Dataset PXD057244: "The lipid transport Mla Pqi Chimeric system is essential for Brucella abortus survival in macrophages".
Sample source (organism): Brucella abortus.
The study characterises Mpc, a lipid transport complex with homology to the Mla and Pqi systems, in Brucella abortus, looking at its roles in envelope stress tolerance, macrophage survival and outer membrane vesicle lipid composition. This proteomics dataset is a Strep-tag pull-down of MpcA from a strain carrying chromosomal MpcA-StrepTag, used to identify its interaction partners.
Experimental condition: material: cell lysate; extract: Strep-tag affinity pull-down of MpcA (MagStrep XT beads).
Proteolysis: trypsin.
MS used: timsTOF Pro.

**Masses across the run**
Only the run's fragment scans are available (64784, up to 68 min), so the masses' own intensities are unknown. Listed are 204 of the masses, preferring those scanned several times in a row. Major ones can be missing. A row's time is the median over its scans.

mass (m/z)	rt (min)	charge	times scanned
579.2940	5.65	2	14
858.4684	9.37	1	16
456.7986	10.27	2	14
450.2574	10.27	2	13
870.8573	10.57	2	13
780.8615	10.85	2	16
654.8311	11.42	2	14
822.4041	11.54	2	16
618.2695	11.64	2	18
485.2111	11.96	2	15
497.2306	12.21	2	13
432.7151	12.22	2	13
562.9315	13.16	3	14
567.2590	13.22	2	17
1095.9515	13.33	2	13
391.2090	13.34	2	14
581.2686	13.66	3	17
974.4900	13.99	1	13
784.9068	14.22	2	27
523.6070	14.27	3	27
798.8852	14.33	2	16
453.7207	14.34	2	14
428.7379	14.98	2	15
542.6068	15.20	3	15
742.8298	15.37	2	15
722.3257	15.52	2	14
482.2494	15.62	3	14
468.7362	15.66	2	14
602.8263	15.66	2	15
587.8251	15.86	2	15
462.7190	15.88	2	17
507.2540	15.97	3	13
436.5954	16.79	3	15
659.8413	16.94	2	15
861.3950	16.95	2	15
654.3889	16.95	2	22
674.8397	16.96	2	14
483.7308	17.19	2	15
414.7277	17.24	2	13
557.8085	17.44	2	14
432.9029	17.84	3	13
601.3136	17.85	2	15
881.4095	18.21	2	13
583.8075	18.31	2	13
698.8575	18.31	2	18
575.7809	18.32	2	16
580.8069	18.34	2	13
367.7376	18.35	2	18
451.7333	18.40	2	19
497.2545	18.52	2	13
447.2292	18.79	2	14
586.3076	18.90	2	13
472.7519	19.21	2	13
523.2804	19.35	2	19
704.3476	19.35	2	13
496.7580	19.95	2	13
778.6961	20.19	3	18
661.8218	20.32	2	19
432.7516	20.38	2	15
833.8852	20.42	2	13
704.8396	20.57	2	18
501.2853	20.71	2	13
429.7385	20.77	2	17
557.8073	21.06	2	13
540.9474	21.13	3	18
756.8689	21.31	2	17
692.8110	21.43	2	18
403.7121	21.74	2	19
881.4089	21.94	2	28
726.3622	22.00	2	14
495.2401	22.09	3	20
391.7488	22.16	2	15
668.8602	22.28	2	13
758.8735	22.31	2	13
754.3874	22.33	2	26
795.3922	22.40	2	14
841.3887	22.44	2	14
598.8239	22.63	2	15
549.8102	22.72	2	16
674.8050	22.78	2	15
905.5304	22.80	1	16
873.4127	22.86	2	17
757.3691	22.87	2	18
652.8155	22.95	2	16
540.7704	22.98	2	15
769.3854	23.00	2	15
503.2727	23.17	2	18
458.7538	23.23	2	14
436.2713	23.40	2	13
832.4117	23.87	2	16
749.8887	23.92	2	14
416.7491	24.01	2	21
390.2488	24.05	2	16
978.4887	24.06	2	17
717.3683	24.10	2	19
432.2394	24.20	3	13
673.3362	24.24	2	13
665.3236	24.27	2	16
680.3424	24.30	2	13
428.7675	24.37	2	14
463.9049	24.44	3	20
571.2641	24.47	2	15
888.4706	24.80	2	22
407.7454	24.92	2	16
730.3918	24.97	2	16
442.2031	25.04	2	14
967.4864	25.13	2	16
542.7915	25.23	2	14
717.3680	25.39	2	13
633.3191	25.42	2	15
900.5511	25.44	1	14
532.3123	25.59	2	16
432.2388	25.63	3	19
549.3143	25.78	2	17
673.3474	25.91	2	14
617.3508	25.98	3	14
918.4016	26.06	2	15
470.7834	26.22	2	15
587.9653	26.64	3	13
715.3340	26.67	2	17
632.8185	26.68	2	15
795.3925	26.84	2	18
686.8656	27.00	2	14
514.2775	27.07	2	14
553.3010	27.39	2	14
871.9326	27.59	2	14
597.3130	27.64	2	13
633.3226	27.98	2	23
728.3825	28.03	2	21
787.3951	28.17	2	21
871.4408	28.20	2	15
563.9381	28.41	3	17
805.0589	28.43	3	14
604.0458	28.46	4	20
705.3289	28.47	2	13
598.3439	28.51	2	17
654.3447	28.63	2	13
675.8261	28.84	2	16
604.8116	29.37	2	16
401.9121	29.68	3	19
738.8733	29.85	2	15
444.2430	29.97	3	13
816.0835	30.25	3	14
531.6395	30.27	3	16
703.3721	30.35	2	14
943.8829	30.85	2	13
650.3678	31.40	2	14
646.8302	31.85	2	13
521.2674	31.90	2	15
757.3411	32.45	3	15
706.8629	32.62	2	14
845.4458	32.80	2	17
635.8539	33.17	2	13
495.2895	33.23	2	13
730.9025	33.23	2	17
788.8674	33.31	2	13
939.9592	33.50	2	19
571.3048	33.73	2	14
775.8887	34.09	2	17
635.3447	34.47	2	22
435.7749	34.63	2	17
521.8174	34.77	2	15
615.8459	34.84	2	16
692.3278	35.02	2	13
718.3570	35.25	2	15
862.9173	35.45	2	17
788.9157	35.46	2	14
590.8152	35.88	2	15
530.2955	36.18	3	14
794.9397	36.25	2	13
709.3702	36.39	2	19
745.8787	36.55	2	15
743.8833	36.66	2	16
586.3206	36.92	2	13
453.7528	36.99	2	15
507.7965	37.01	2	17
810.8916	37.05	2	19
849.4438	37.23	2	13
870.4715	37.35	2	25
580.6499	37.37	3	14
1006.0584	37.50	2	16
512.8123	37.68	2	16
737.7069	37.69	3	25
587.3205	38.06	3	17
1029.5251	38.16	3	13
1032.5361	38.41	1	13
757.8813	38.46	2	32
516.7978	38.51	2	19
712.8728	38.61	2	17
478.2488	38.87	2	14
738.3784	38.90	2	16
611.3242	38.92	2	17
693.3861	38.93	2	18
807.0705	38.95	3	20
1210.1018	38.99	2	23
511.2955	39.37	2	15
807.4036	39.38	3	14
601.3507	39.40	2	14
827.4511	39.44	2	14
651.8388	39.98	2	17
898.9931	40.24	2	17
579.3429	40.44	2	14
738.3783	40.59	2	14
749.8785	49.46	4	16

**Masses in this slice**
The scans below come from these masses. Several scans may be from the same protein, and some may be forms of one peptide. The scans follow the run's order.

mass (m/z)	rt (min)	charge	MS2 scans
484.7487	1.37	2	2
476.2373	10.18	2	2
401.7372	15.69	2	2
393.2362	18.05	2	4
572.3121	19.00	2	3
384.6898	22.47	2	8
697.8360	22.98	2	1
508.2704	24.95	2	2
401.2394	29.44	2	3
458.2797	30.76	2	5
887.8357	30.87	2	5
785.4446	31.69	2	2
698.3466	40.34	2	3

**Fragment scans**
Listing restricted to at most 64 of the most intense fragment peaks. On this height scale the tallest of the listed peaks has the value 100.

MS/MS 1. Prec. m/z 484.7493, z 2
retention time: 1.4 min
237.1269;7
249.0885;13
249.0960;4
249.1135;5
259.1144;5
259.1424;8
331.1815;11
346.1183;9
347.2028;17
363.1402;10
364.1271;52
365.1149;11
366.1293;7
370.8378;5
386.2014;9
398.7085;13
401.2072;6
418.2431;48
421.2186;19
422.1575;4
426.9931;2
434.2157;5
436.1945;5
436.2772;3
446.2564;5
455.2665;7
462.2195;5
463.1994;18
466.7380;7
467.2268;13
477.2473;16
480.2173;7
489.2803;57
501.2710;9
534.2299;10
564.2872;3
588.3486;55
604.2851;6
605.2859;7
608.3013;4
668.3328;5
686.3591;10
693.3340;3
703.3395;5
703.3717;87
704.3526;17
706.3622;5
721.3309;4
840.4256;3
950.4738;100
Ions assigned: 347.2028 [y3 +ATR]; 418.2431 [y4 +A]; 489.2803 [y5 +A]; 588.3486 [y6 +V]; 703.3717 [y7 +D]; 840.4256 [y8 +H]; 480.2173 [b4]; 693.3340 [b7 +AAA]; 259.1424 [y2-NH3]; 401.2072 [y4-NH3]; 686.3591 [y7-NH3]; 249.0960 [b2-NH3]; 363.1402 [b3-H2O]; 364.1271 [b3-NH3]; 463.1994 [b4-NH3]; 534.2299 [b5-NH3]; 604.2851 [b6-H2O]
Peptide call: QHDVAAATR
Confidence in the match: 0.99
Competing matches: none
Protein: Indole-3-glycerol phosphate synthase (trpC, Q57CZ8)

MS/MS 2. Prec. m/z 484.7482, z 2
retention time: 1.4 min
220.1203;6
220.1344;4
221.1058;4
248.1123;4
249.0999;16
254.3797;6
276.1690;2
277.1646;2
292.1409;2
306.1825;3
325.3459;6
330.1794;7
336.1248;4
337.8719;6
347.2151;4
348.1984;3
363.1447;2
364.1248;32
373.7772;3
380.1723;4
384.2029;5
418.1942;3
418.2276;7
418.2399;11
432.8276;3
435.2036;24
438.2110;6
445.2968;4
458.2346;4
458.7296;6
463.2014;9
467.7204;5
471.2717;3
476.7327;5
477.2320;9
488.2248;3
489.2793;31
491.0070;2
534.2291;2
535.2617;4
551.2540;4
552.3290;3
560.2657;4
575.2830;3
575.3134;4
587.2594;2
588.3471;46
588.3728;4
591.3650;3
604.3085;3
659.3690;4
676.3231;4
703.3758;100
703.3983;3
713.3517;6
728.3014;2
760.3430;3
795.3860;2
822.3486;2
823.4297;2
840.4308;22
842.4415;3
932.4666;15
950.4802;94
Same precursor as scan 1 and at about the same time. The peaks in common include scan 1's y4, y5, y6, y7 and y8.
Ions assigned: 276.1690 [y2 +TR]; 418.2399 [y4 +AA]; 489.2793 [y5 +A]; 588.3471 [y6 +V]; 703.3758 [y7 +D]; 840.4308 [y8 +H]; 551.2540 [b5]; 330.1794 [y3-NH3]; 471.2717 [y5-H2O]; 248.1123 [b2-H2O]; 249.0999 [b2-NH3]; 363.1447 [b3-H2O]; 364.1248 [b3-NH3]; 463.2014 [b4-NH3]; 534.2291 [b5-NH3]
Peptide call: QHDVAAATR
Confidence in the match: 0.99
Competing matches: none
Protein: Indole-3-glycerol phosphate synthase (trpC, Q57CZ8)

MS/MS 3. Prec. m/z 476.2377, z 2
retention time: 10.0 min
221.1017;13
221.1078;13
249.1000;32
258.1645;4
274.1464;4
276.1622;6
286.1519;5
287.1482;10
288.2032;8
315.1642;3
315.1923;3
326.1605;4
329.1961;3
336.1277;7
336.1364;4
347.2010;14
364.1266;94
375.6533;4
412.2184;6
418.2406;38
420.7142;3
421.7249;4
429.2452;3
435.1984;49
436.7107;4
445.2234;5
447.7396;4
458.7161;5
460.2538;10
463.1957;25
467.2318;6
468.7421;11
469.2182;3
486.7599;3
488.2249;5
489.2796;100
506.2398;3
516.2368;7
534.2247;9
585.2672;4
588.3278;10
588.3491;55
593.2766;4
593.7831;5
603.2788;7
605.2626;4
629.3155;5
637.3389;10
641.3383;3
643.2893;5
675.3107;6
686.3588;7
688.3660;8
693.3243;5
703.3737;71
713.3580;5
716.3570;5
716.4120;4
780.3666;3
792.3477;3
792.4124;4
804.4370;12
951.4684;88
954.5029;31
Relative to scan 2, this peptide measures about 17.02 Da lighter. Recurring here: scan 2's y2, y4, y5, y6 and y7. Moved by the same mass: that scan's b5 to 534.2247.
Ions assigned: 276.1622 [y2 +TR]; 347.2010 [y3 +A]; 418.2406 [y4 +A]; 489.2796 [y5 +A]; 588.3491 [y6 +V]; 703.3737 [y7 +D]; 420.7142 [y8++ +H]; 249.1000 [b2 +[Gln->pyro-Glu]-QH]; 364.1266 [b3 +D]; 463.1957 [b4 +V]; 534.2247 [b5 +A]; 605.2626 [b6 +A]; 329.1961 [y3-H2O]; 686.3588 [y7-NH3]; 221.1017 [a2]; 336.1277 [a3]; 435.1984 [a4]; 467.2318 [precursor-H2O++]; 951.4684 [precursor]; 315.1642 [internal-AAAT]
Peptide call: [Gln->pyro-Glu]-QHDVAAATR
Confidence in the match: 0.99
Competing matches: none
Protein: Indole-3-glycerol phosphate synthase (trpC, Q57CZ8)

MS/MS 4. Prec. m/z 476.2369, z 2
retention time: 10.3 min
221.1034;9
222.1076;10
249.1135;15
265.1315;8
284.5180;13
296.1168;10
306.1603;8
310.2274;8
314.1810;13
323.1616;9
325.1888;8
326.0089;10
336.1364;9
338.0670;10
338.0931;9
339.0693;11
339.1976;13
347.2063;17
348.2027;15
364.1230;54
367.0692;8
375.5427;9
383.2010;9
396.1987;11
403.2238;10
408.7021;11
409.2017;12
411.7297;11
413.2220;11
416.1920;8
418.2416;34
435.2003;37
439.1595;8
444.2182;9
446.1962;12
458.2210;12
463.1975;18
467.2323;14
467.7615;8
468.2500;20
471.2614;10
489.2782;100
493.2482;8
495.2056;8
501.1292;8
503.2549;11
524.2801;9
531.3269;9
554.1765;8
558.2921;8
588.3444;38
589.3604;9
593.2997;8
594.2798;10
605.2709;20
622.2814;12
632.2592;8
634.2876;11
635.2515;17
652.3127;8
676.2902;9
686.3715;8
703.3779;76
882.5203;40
Same precursor as scan 3 and at about the same time. The peaks in common include that scan's b3, b4, b6, y3, y4, y5, y6 and y7.
Ions assigned: 347.2063 [y3 +ATR]; 418.2416 [y4 +A]; 489.2782 [y5 +A]; 588.3444 [y6 +V]; 703.3779 [y7 +D]; 364.1230 [b3 +[Gln->pyro-Glu]-QHD]; 463.1975 [b4 +V]; 605.2709 [b6 +AA]; 471.2614 [y5-H2O]; 221.1034 [a2]; 336.1364 [a3]; 435.2003 [a4]; 467.2323 [precursor-H2O++]
Peptide call: [Gln->pyro-Glu]-QHDVAAATR
Confidence in the match: 0.99
Competing matches: none
Protein: Indole-3-glycerol phosphate synthase (trpC, Q57CZ8)

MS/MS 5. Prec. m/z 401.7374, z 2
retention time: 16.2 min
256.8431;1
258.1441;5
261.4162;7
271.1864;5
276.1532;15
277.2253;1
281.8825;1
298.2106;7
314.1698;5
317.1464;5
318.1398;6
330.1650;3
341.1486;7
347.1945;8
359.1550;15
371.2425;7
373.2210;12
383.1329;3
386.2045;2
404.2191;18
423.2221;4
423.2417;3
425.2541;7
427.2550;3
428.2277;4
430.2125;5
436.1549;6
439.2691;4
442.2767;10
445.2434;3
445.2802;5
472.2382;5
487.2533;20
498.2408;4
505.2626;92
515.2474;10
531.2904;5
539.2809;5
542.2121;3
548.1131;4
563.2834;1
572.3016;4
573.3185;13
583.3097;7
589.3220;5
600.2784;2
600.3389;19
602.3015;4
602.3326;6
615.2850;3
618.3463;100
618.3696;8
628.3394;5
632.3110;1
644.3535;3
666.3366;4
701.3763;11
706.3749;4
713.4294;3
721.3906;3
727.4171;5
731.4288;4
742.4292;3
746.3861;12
Ions assigned: 276.1532 [y2 +EK]; 347.1945 [y3 +A]; 404.2191 [y4 +G]; 505.2626 [y5 +T]; 618.3463 [y6 +L]; 731.4288 [y7 +L]; 298.2106 [b3 +ALL]; 258.1441 [y2-H2O]; 330.1650 [y3-NH3]; 386.2045 [y4-H2O]; 487.2533 [y5-H2O]; 600.3389 [y6-H2O]; 713.4294 [y7-H2O]; 359.1550 [internal-TGAE]
Peptide call: ALLTGAEK
Confidence in the match: 0.99
Competing matches: none
Protein: Indole-3-glycerol phosphate synthase (trpC, Q57CZ8)
Probably mixed in: TGAMGPIR, charge 2, m/z 401.72; its peaks: 442.2767 [y4]; 573.3185 [y5]; 644.3535 [y6]; 701.3763 [y7]

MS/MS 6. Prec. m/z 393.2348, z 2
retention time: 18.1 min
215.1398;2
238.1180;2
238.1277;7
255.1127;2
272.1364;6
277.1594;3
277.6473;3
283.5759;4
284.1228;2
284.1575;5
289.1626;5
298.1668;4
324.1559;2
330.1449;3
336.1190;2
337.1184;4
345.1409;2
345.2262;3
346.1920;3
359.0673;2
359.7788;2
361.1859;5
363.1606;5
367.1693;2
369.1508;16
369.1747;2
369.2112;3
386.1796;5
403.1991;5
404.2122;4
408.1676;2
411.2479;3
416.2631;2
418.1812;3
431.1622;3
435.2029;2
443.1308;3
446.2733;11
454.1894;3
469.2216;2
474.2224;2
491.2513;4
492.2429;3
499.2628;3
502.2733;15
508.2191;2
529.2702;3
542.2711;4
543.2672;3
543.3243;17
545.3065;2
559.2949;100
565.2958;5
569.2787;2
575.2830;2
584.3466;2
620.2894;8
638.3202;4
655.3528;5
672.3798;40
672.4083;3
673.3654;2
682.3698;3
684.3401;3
Ions assigned: 289.1626 [y2 +NR]; 502.2733 [y4 +VN]; 559.2949 [y5 +G]; 672.3798 [y6 +L]; 272.1364 [y2-NH3]; 386.1796 [y3-NH3]; 542.2711 [y5-NH3]; 655.3528 [y6-NH3]
Peptide call: LLGVNNR
Confidence in the match: 0.99
Competing matches: none
Protein: Indole-3-glycerol phosphate synthase (trpC, Q57CZ8)

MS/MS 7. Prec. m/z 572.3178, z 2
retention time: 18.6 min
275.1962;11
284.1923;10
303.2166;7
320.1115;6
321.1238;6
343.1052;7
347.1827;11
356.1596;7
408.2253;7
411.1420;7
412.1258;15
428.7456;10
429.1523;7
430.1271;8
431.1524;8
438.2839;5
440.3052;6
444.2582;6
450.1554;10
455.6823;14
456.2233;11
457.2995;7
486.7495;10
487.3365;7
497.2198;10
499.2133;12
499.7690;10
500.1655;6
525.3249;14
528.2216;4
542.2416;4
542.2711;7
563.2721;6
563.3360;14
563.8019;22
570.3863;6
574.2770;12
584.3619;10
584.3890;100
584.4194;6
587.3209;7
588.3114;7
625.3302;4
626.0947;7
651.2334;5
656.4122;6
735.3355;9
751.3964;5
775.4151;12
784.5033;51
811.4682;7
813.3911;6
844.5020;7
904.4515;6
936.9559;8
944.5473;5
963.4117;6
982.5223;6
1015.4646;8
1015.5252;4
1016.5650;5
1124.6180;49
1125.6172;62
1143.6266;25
Ions assigned: 303.2166 [y2 +RK]; 487.3365 [y4 +AL]; 584.3890 [y5 +P]; 784.5033 [y7 +SL]; 944.5473 [y8 +C[Carbamidomethyl]]; 499.7690 [y9-NH3++]; 343.1052 [b3-NH3]; 429.1523 [b4-H2O]; 542.2416 [b5-H2O]; 563.8019 [precursor-NH3++]; 1143.6266 [precursor]; 438.2839 [internal-PALR]
Peptide call: QAC[Carbamidomethyl]SLPALRK
Confidence in the match: 0.99
Competing matches: none
Protein: Indole-3-glycerol phosphate synthase (trpC, Q57CZ8)

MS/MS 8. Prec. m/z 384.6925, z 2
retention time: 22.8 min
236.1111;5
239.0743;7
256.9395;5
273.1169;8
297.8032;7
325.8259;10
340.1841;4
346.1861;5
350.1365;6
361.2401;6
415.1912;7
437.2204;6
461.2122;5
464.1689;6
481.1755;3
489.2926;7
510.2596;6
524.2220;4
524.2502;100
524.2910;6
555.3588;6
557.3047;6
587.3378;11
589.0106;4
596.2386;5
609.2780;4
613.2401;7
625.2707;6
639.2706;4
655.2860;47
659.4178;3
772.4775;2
Ions assigned: none
Peptide call: not identified

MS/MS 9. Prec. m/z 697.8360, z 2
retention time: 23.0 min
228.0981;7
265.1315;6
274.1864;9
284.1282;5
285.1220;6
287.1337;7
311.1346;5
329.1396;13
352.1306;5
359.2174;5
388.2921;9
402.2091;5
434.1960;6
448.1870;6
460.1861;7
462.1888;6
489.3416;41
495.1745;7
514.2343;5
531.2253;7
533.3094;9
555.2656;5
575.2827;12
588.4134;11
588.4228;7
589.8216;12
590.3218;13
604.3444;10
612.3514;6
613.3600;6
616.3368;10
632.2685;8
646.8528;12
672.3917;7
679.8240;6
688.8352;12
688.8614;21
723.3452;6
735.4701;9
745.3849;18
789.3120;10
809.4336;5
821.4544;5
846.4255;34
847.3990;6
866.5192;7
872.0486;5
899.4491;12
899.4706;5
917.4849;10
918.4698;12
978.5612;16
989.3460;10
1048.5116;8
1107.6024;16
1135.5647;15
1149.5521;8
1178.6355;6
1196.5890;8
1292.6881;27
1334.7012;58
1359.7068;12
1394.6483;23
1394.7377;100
Ions assigned: 274.1864 [y2 +VR]; 616.3368 [y5 +NLD]; 745.3849 [y6 +E]; 846.4255 [y7 +T]; 917.4849 [y8 +A]; 1048.5116 [y9 +M]; 1149.5521 [y10 +T]; 575.2827 [y10++]; 899.4491 [y8-H2O]; 228.0981 [b3-H2O]; 329.1396 [b4-H2O]; 460.1861 [b5-H2O]; 531.2253 [b6-H2O]; 632.2685 [b7-H2O]; 688.8352 [precursor-H2O++]; 1394.6483 [precursor]
Peptide call: TGSTMATENLDVR
Confidence in the match: 0.99
Competing matches: none
Protein: FAD assembly factor SdhE (BruAb2_0644, Q577X9)
Probably mixed in: TNAENEFVTIKK, charge 2, m/z 697.36; its peaks: 287.1337 [b3]; 388.2921 [y3]; 489.3416 [y4]; 735.4701 [y6]; 978.5612 [y8]; 1107.6024 [y9]; 1178.6355 [y10]; 1292.6881 [y11]

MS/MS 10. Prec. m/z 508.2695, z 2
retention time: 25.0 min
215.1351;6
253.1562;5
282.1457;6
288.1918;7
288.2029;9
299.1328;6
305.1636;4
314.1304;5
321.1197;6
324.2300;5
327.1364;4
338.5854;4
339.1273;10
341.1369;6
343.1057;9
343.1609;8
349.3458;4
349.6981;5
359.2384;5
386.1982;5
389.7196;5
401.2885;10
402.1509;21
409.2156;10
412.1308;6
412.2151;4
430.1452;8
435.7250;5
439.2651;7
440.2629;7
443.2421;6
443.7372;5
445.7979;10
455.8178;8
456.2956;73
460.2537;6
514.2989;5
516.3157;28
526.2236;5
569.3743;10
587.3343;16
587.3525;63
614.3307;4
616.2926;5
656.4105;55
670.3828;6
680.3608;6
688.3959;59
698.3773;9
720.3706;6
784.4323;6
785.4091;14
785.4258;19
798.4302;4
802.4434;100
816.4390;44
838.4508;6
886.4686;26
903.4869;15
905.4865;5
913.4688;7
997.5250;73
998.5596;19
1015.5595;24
Relative to scan 7, this peptide measures about 128.10 Da lighter. Moved by the same mass: that scan's y4 to 359.2384 (y3 here), y5 to 456.2956 (y4 here), y7 to 656.4105 (y6 here), y8 to 816.4390 (y7 here).
Ions assigned: 288.2029 [y2 +LR]; 359.2384 [y3 +A]; 456.2956 [y4 +P]; 569.3743 [y5 +L]; 656.4105 [y6 +S]; 816.4390 [y7 +C[Carbamidomethyl]]; 439.2651 [y4-NH3]; 798.4302 [y7-H2O]; 435.7250 [y8-NH3++]; 343.1057 [b3-NH3]; 430.1452 [b4-NH3]
Peptide call: QAC[Carbamidomethyl]SLPALR
Confidence in the match: 0.99
Competing matches: none
Protein: Indole-3-glycerol phosphate synthase (trpC, Q57CZ8)
Probably mixed in: LTNTADLIR, charge 2, m/z 508.79; its peaks: 401.2885 [y3]; 516.3157 [y4]; 587.3525 [y5]; 616.2926 [b6]; 688.3959 [y6]; 802.4434 [y7]; 903.4869 [y8]

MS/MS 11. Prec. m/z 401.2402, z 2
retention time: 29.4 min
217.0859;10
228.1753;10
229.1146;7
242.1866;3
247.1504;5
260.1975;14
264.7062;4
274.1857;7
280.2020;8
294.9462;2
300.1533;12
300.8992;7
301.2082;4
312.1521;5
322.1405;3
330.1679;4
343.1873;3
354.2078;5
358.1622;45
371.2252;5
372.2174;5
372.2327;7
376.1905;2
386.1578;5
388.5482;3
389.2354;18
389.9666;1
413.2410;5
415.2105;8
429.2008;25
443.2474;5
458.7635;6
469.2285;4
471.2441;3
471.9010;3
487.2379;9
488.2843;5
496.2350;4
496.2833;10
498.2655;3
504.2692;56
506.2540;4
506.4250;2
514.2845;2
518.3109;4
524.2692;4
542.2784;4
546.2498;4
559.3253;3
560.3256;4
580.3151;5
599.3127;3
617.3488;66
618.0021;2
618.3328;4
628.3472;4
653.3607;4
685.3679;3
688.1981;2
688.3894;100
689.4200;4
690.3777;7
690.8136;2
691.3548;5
Ions assigned: 260.1975 [y2 +LK]; 389.2354 [y3 +E]; 504.2692 [y4 +D]; 617.3488 [y5 +L]; 688.3894 [y6 +A]; 413.2410 [b4]; 542.2784 [b5 +E]; 242.1866 [y2-H2O]; 371.2252 [y3-H2O]; 372.2174 [y3-NH3]; 487.2379 [y4-NH3]; 280.2020 [b3-H2O]; 524.2692 [b5-H2O]; 514.2845 [a5]; 358.1622 [internal-LDE]; 429.2008 [internal-ALDE]; 471.2441 [internal-LDEL]
Peptide call: LALDELK
Confidence in the match: 0.99
Competing matches: none
Protein: Indole-3-glycerol phosphate synthase (trpC, Q57CZ8)

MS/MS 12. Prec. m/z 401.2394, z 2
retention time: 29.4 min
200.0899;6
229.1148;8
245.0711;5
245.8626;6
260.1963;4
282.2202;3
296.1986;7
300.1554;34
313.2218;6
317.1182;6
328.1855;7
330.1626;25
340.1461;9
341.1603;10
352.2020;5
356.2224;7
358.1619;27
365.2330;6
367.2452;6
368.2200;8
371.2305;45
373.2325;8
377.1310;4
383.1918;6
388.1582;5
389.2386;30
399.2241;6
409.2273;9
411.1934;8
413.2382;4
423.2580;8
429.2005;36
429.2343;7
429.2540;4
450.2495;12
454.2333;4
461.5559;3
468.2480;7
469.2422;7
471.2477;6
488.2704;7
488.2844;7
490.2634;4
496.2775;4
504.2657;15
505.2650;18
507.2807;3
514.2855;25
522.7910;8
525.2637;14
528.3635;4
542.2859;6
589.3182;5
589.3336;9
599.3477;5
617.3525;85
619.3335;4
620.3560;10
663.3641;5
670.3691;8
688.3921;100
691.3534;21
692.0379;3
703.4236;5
The same precursor as scan 11 and at about the same time. Shared peaks include that scan's b4, b5, y2, y3, y4, y5 and y6.
Ions assigned: 260.1963 [y2 +LK]; 389.2386 [y3 +E]; 504.2657 [y4 +D]; 617.3525 [y5 +L]; 688.3921 [y6 +A]; 413.2382 [b4]; 542.2859 [b5 +E]; 371.2305 [y3-H2O]; 670.3691 [y6-H2O]; 514.2855 [a5]; 300.1554 [internal-ALD]; 358.1619 [internal-LDE]; 429.2005 [internal-ALDE]; 471.2477 [internal-LDEL]
Peptide call: LALDELK
Confidence in the match: 0.99
Competing matches: none
Protein: Indole-3-glycerol phosphate synthase (trpC, Q57CZ8)

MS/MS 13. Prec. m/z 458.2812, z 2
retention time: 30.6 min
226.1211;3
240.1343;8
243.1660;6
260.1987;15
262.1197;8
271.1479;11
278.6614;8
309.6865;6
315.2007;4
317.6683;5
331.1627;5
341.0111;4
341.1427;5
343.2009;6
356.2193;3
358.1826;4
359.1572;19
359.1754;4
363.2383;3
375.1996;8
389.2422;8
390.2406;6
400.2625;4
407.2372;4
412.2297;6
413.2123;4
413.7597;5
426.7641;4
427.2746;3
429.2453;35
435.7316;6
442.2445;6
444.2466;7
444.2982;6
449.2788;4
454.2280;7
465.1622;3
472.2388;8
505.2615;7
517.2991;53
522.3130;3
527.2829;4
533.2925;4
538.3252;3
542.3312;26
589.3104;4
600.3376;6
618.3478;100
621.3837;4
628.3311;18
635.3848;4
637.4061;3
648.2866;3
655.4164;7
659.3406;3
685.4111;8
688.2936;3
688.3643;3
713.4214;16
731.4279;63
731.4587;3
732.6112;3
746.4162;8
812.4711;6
Against scan 5, the neutral mass is about 113.09 Da heavier. Shifted by that mass: scan 5's y2 to 389.2422 (y3 here), y4 to 517.2991 (y5 here), y5 to 618.3478 (y6 here), y6 to 731.4279 (y7 here).
Ions assigned: 260.1987 [y2 +KL]; 389.2422 [y3 +E]; 517.2991 [y5 +GA]; 618.3478 [y6 +T]; 731.4279 [y7 +L]; 243.1660 [y2-NH3]; 600.3376 [y6-H2O]; 713.4214 [y7-H2O]; 413.7597 [y8-H2O++]; 449.2788 [precursor-H2O++]; 343.2009 [internal-LTGA]; 359.1572 [internal-TGAE]
Peptide call: ALLTGAEKL
Confidence in the match: 0.99
Competing matches: none
Protein: Indole-3-glycerol phosphate synthase (trpC, Q57CZ8)

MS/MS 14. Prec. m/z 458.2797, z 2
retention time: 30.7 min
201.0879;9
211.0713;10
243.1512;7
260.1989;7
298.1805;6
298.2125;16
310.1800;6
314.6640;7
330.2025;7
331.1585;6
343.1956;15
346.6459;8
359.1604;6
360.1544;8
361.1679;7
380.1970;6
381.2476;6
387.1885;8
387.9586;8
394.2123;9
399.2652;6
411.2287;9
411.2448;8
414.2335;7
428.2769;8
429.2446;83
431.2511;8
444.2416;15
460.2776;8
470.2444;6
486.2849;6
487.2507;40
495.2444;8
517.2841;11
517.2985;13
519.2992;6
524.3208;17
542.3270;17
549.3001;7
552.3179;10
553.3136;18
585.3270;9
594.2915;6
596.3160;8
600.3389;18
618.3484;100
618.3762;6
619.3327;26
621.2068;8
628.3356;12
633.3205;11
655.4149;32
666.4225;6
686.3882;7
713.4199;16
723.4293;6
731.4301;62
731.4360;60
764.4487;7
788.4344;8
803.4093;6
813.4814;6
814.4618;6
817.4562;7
Same precursor as scan 13 and at about the same time. Shared peaks include scan 13's y2, y5, y6 and y7.
Ions assigned: 260.1989 [y2 +KL]; 460.2776 [y4 +AE]; 517.2985 [y5 +G]; 618.3484 [y6 +T]; 731.4301 [y7 +L]; 298.2125 [b3 +ALL]; 399.2652 [b4 +T]; 600.3389 [y6-H2O]; 713.4199 [y7-H2O]; 381.2476 [b4-H2O]; 343.1956 [internal-LTGA]
Peptide call: ALLTGAEKL
Confidence in the match: 0.99
Competing matches: none
Protein: Indole-3-glycerol phosphate synthase (trpC, Q57CZ8)

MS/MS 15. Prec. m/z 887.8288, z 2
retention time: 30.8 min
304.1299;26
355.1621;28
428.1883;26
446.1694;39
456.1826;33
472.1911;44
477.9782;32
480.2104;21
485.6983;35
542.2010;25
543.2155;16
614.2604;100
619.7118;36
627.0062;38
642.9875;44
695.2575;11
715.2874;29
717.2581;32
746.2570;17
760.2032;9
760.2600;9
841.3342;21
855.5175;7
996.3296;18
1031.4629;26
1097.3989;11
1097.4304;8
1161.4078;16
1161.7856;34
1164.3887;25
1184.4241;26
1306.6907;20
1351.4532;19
Ions assigned: none
Peptide call: no peptide assigned

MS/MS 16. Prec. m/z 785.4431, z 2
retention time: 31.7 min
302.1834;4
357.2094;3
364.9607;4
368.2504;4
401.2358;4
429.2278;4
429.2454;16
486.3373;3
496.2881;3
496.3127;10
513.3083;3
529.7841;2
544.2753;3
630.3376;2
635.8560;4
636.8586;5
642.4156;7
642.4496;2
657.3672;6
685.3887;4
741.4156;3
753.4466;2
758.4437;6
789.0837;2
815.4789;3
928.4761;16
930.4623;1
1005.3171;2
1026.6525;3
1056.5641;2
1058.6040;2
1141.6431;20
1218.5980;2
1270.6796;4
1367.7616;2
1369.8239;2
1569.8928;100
Ions assigned: none
Peptide call: no reliable match

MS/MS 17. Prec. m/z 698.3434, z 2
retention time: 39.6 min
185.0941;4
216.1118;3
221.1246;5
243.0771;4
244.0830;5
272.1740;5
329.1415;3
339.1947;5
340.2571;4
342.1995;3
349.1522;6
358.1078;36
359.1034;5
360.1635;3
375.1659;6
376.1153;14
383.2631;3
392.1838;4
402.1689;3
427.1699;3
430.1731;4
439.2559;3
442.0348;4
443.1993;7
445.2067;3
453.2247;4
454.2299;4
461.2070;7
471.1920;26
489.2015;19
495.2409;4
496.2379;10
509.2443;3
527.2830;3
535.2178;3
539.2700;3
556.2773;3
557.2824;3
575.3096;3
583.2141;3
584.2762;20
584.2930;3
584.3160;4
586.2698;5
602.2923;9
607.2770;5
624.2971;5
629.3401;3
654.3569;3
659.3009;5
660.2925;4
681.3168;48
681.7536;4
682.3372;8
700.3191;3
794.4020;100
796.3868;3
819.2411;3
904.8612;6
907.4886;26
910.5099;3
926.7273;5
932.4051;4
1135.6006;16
Ions assigned: 496.2379 [y4]; 624.2971 [y5 +Q]; 681.3168 [y6 +G]; 794.4020 [y7 +L]; 907.4886 [y8 +I]; 1135.6006 [y10 +DL]; 376.1153 [b3 +EMD]; 489.2015 [b4 +L]; 602.2923 [b5 +I]; 607.2770 [y5-NH3]; 243.0771 [b2-H2O]; 358.1078 [b3-H2O]; 471.1920 [b4-H2O]; 584.2762 [b5-H2O]; 461.2070 [a4]; 340.2571 [internal-LIL]; 342.1995 [internal-DLI]; 349.1522 [internal-GQY]
Peptide call: EMDLILGQYADK
Confidence in the match: 0.99
Competing matches: none
Protein: FAD assembly factor SdhE (BruAb2_0644, Q577X9)

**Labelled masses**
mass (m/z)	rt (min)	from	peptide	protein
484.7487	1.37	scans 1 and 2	QHDVAAATR	trpC
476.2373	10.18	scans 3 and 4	[Gln->pyro-Glu]-QHDVAAATR	trpC
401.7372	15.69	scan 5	ALLTGAEK	trpC
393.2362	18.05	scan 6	LLGVNNR	trpC
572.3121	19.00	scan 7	QAC[Carbamidomethyl]SLPALRK	trpC
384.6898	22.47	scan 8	not assigned	-
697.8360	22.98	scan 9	TGSTMATENLDVR	FAD assembly factor SdhE (Q577X9)
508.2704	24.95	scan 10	QAC[Carbamidomethyl]SLPALR	trpC
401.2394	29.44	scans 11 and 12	LALDELK	trpC
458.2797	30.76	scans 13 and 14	ALLTGAEKL	trpC
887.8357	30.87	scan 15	not assigned	-
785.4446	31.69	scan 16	not assigned	-
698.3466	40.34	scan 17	EMDLILGQYADK	FAD assembly factor SdhE (Q577X9)

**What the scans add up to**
- Scans 1, 2, 3, 4, 5, 6, 7, 10, 11, 12, 13 and 14: 7 peptides of Indole-3-glycerol phosphate synthase (trpC, Q57CZ8). These scans cover residues 24-30, 113-122, 188-194 and 251-268 of its 268 residues.
- Scans 9 and 17: 2 peptides of FAD assembly factor SdhE (BruAb2_0644, Q577X9). These scans cover residues 2-14 and 29-40 of its 95 residues.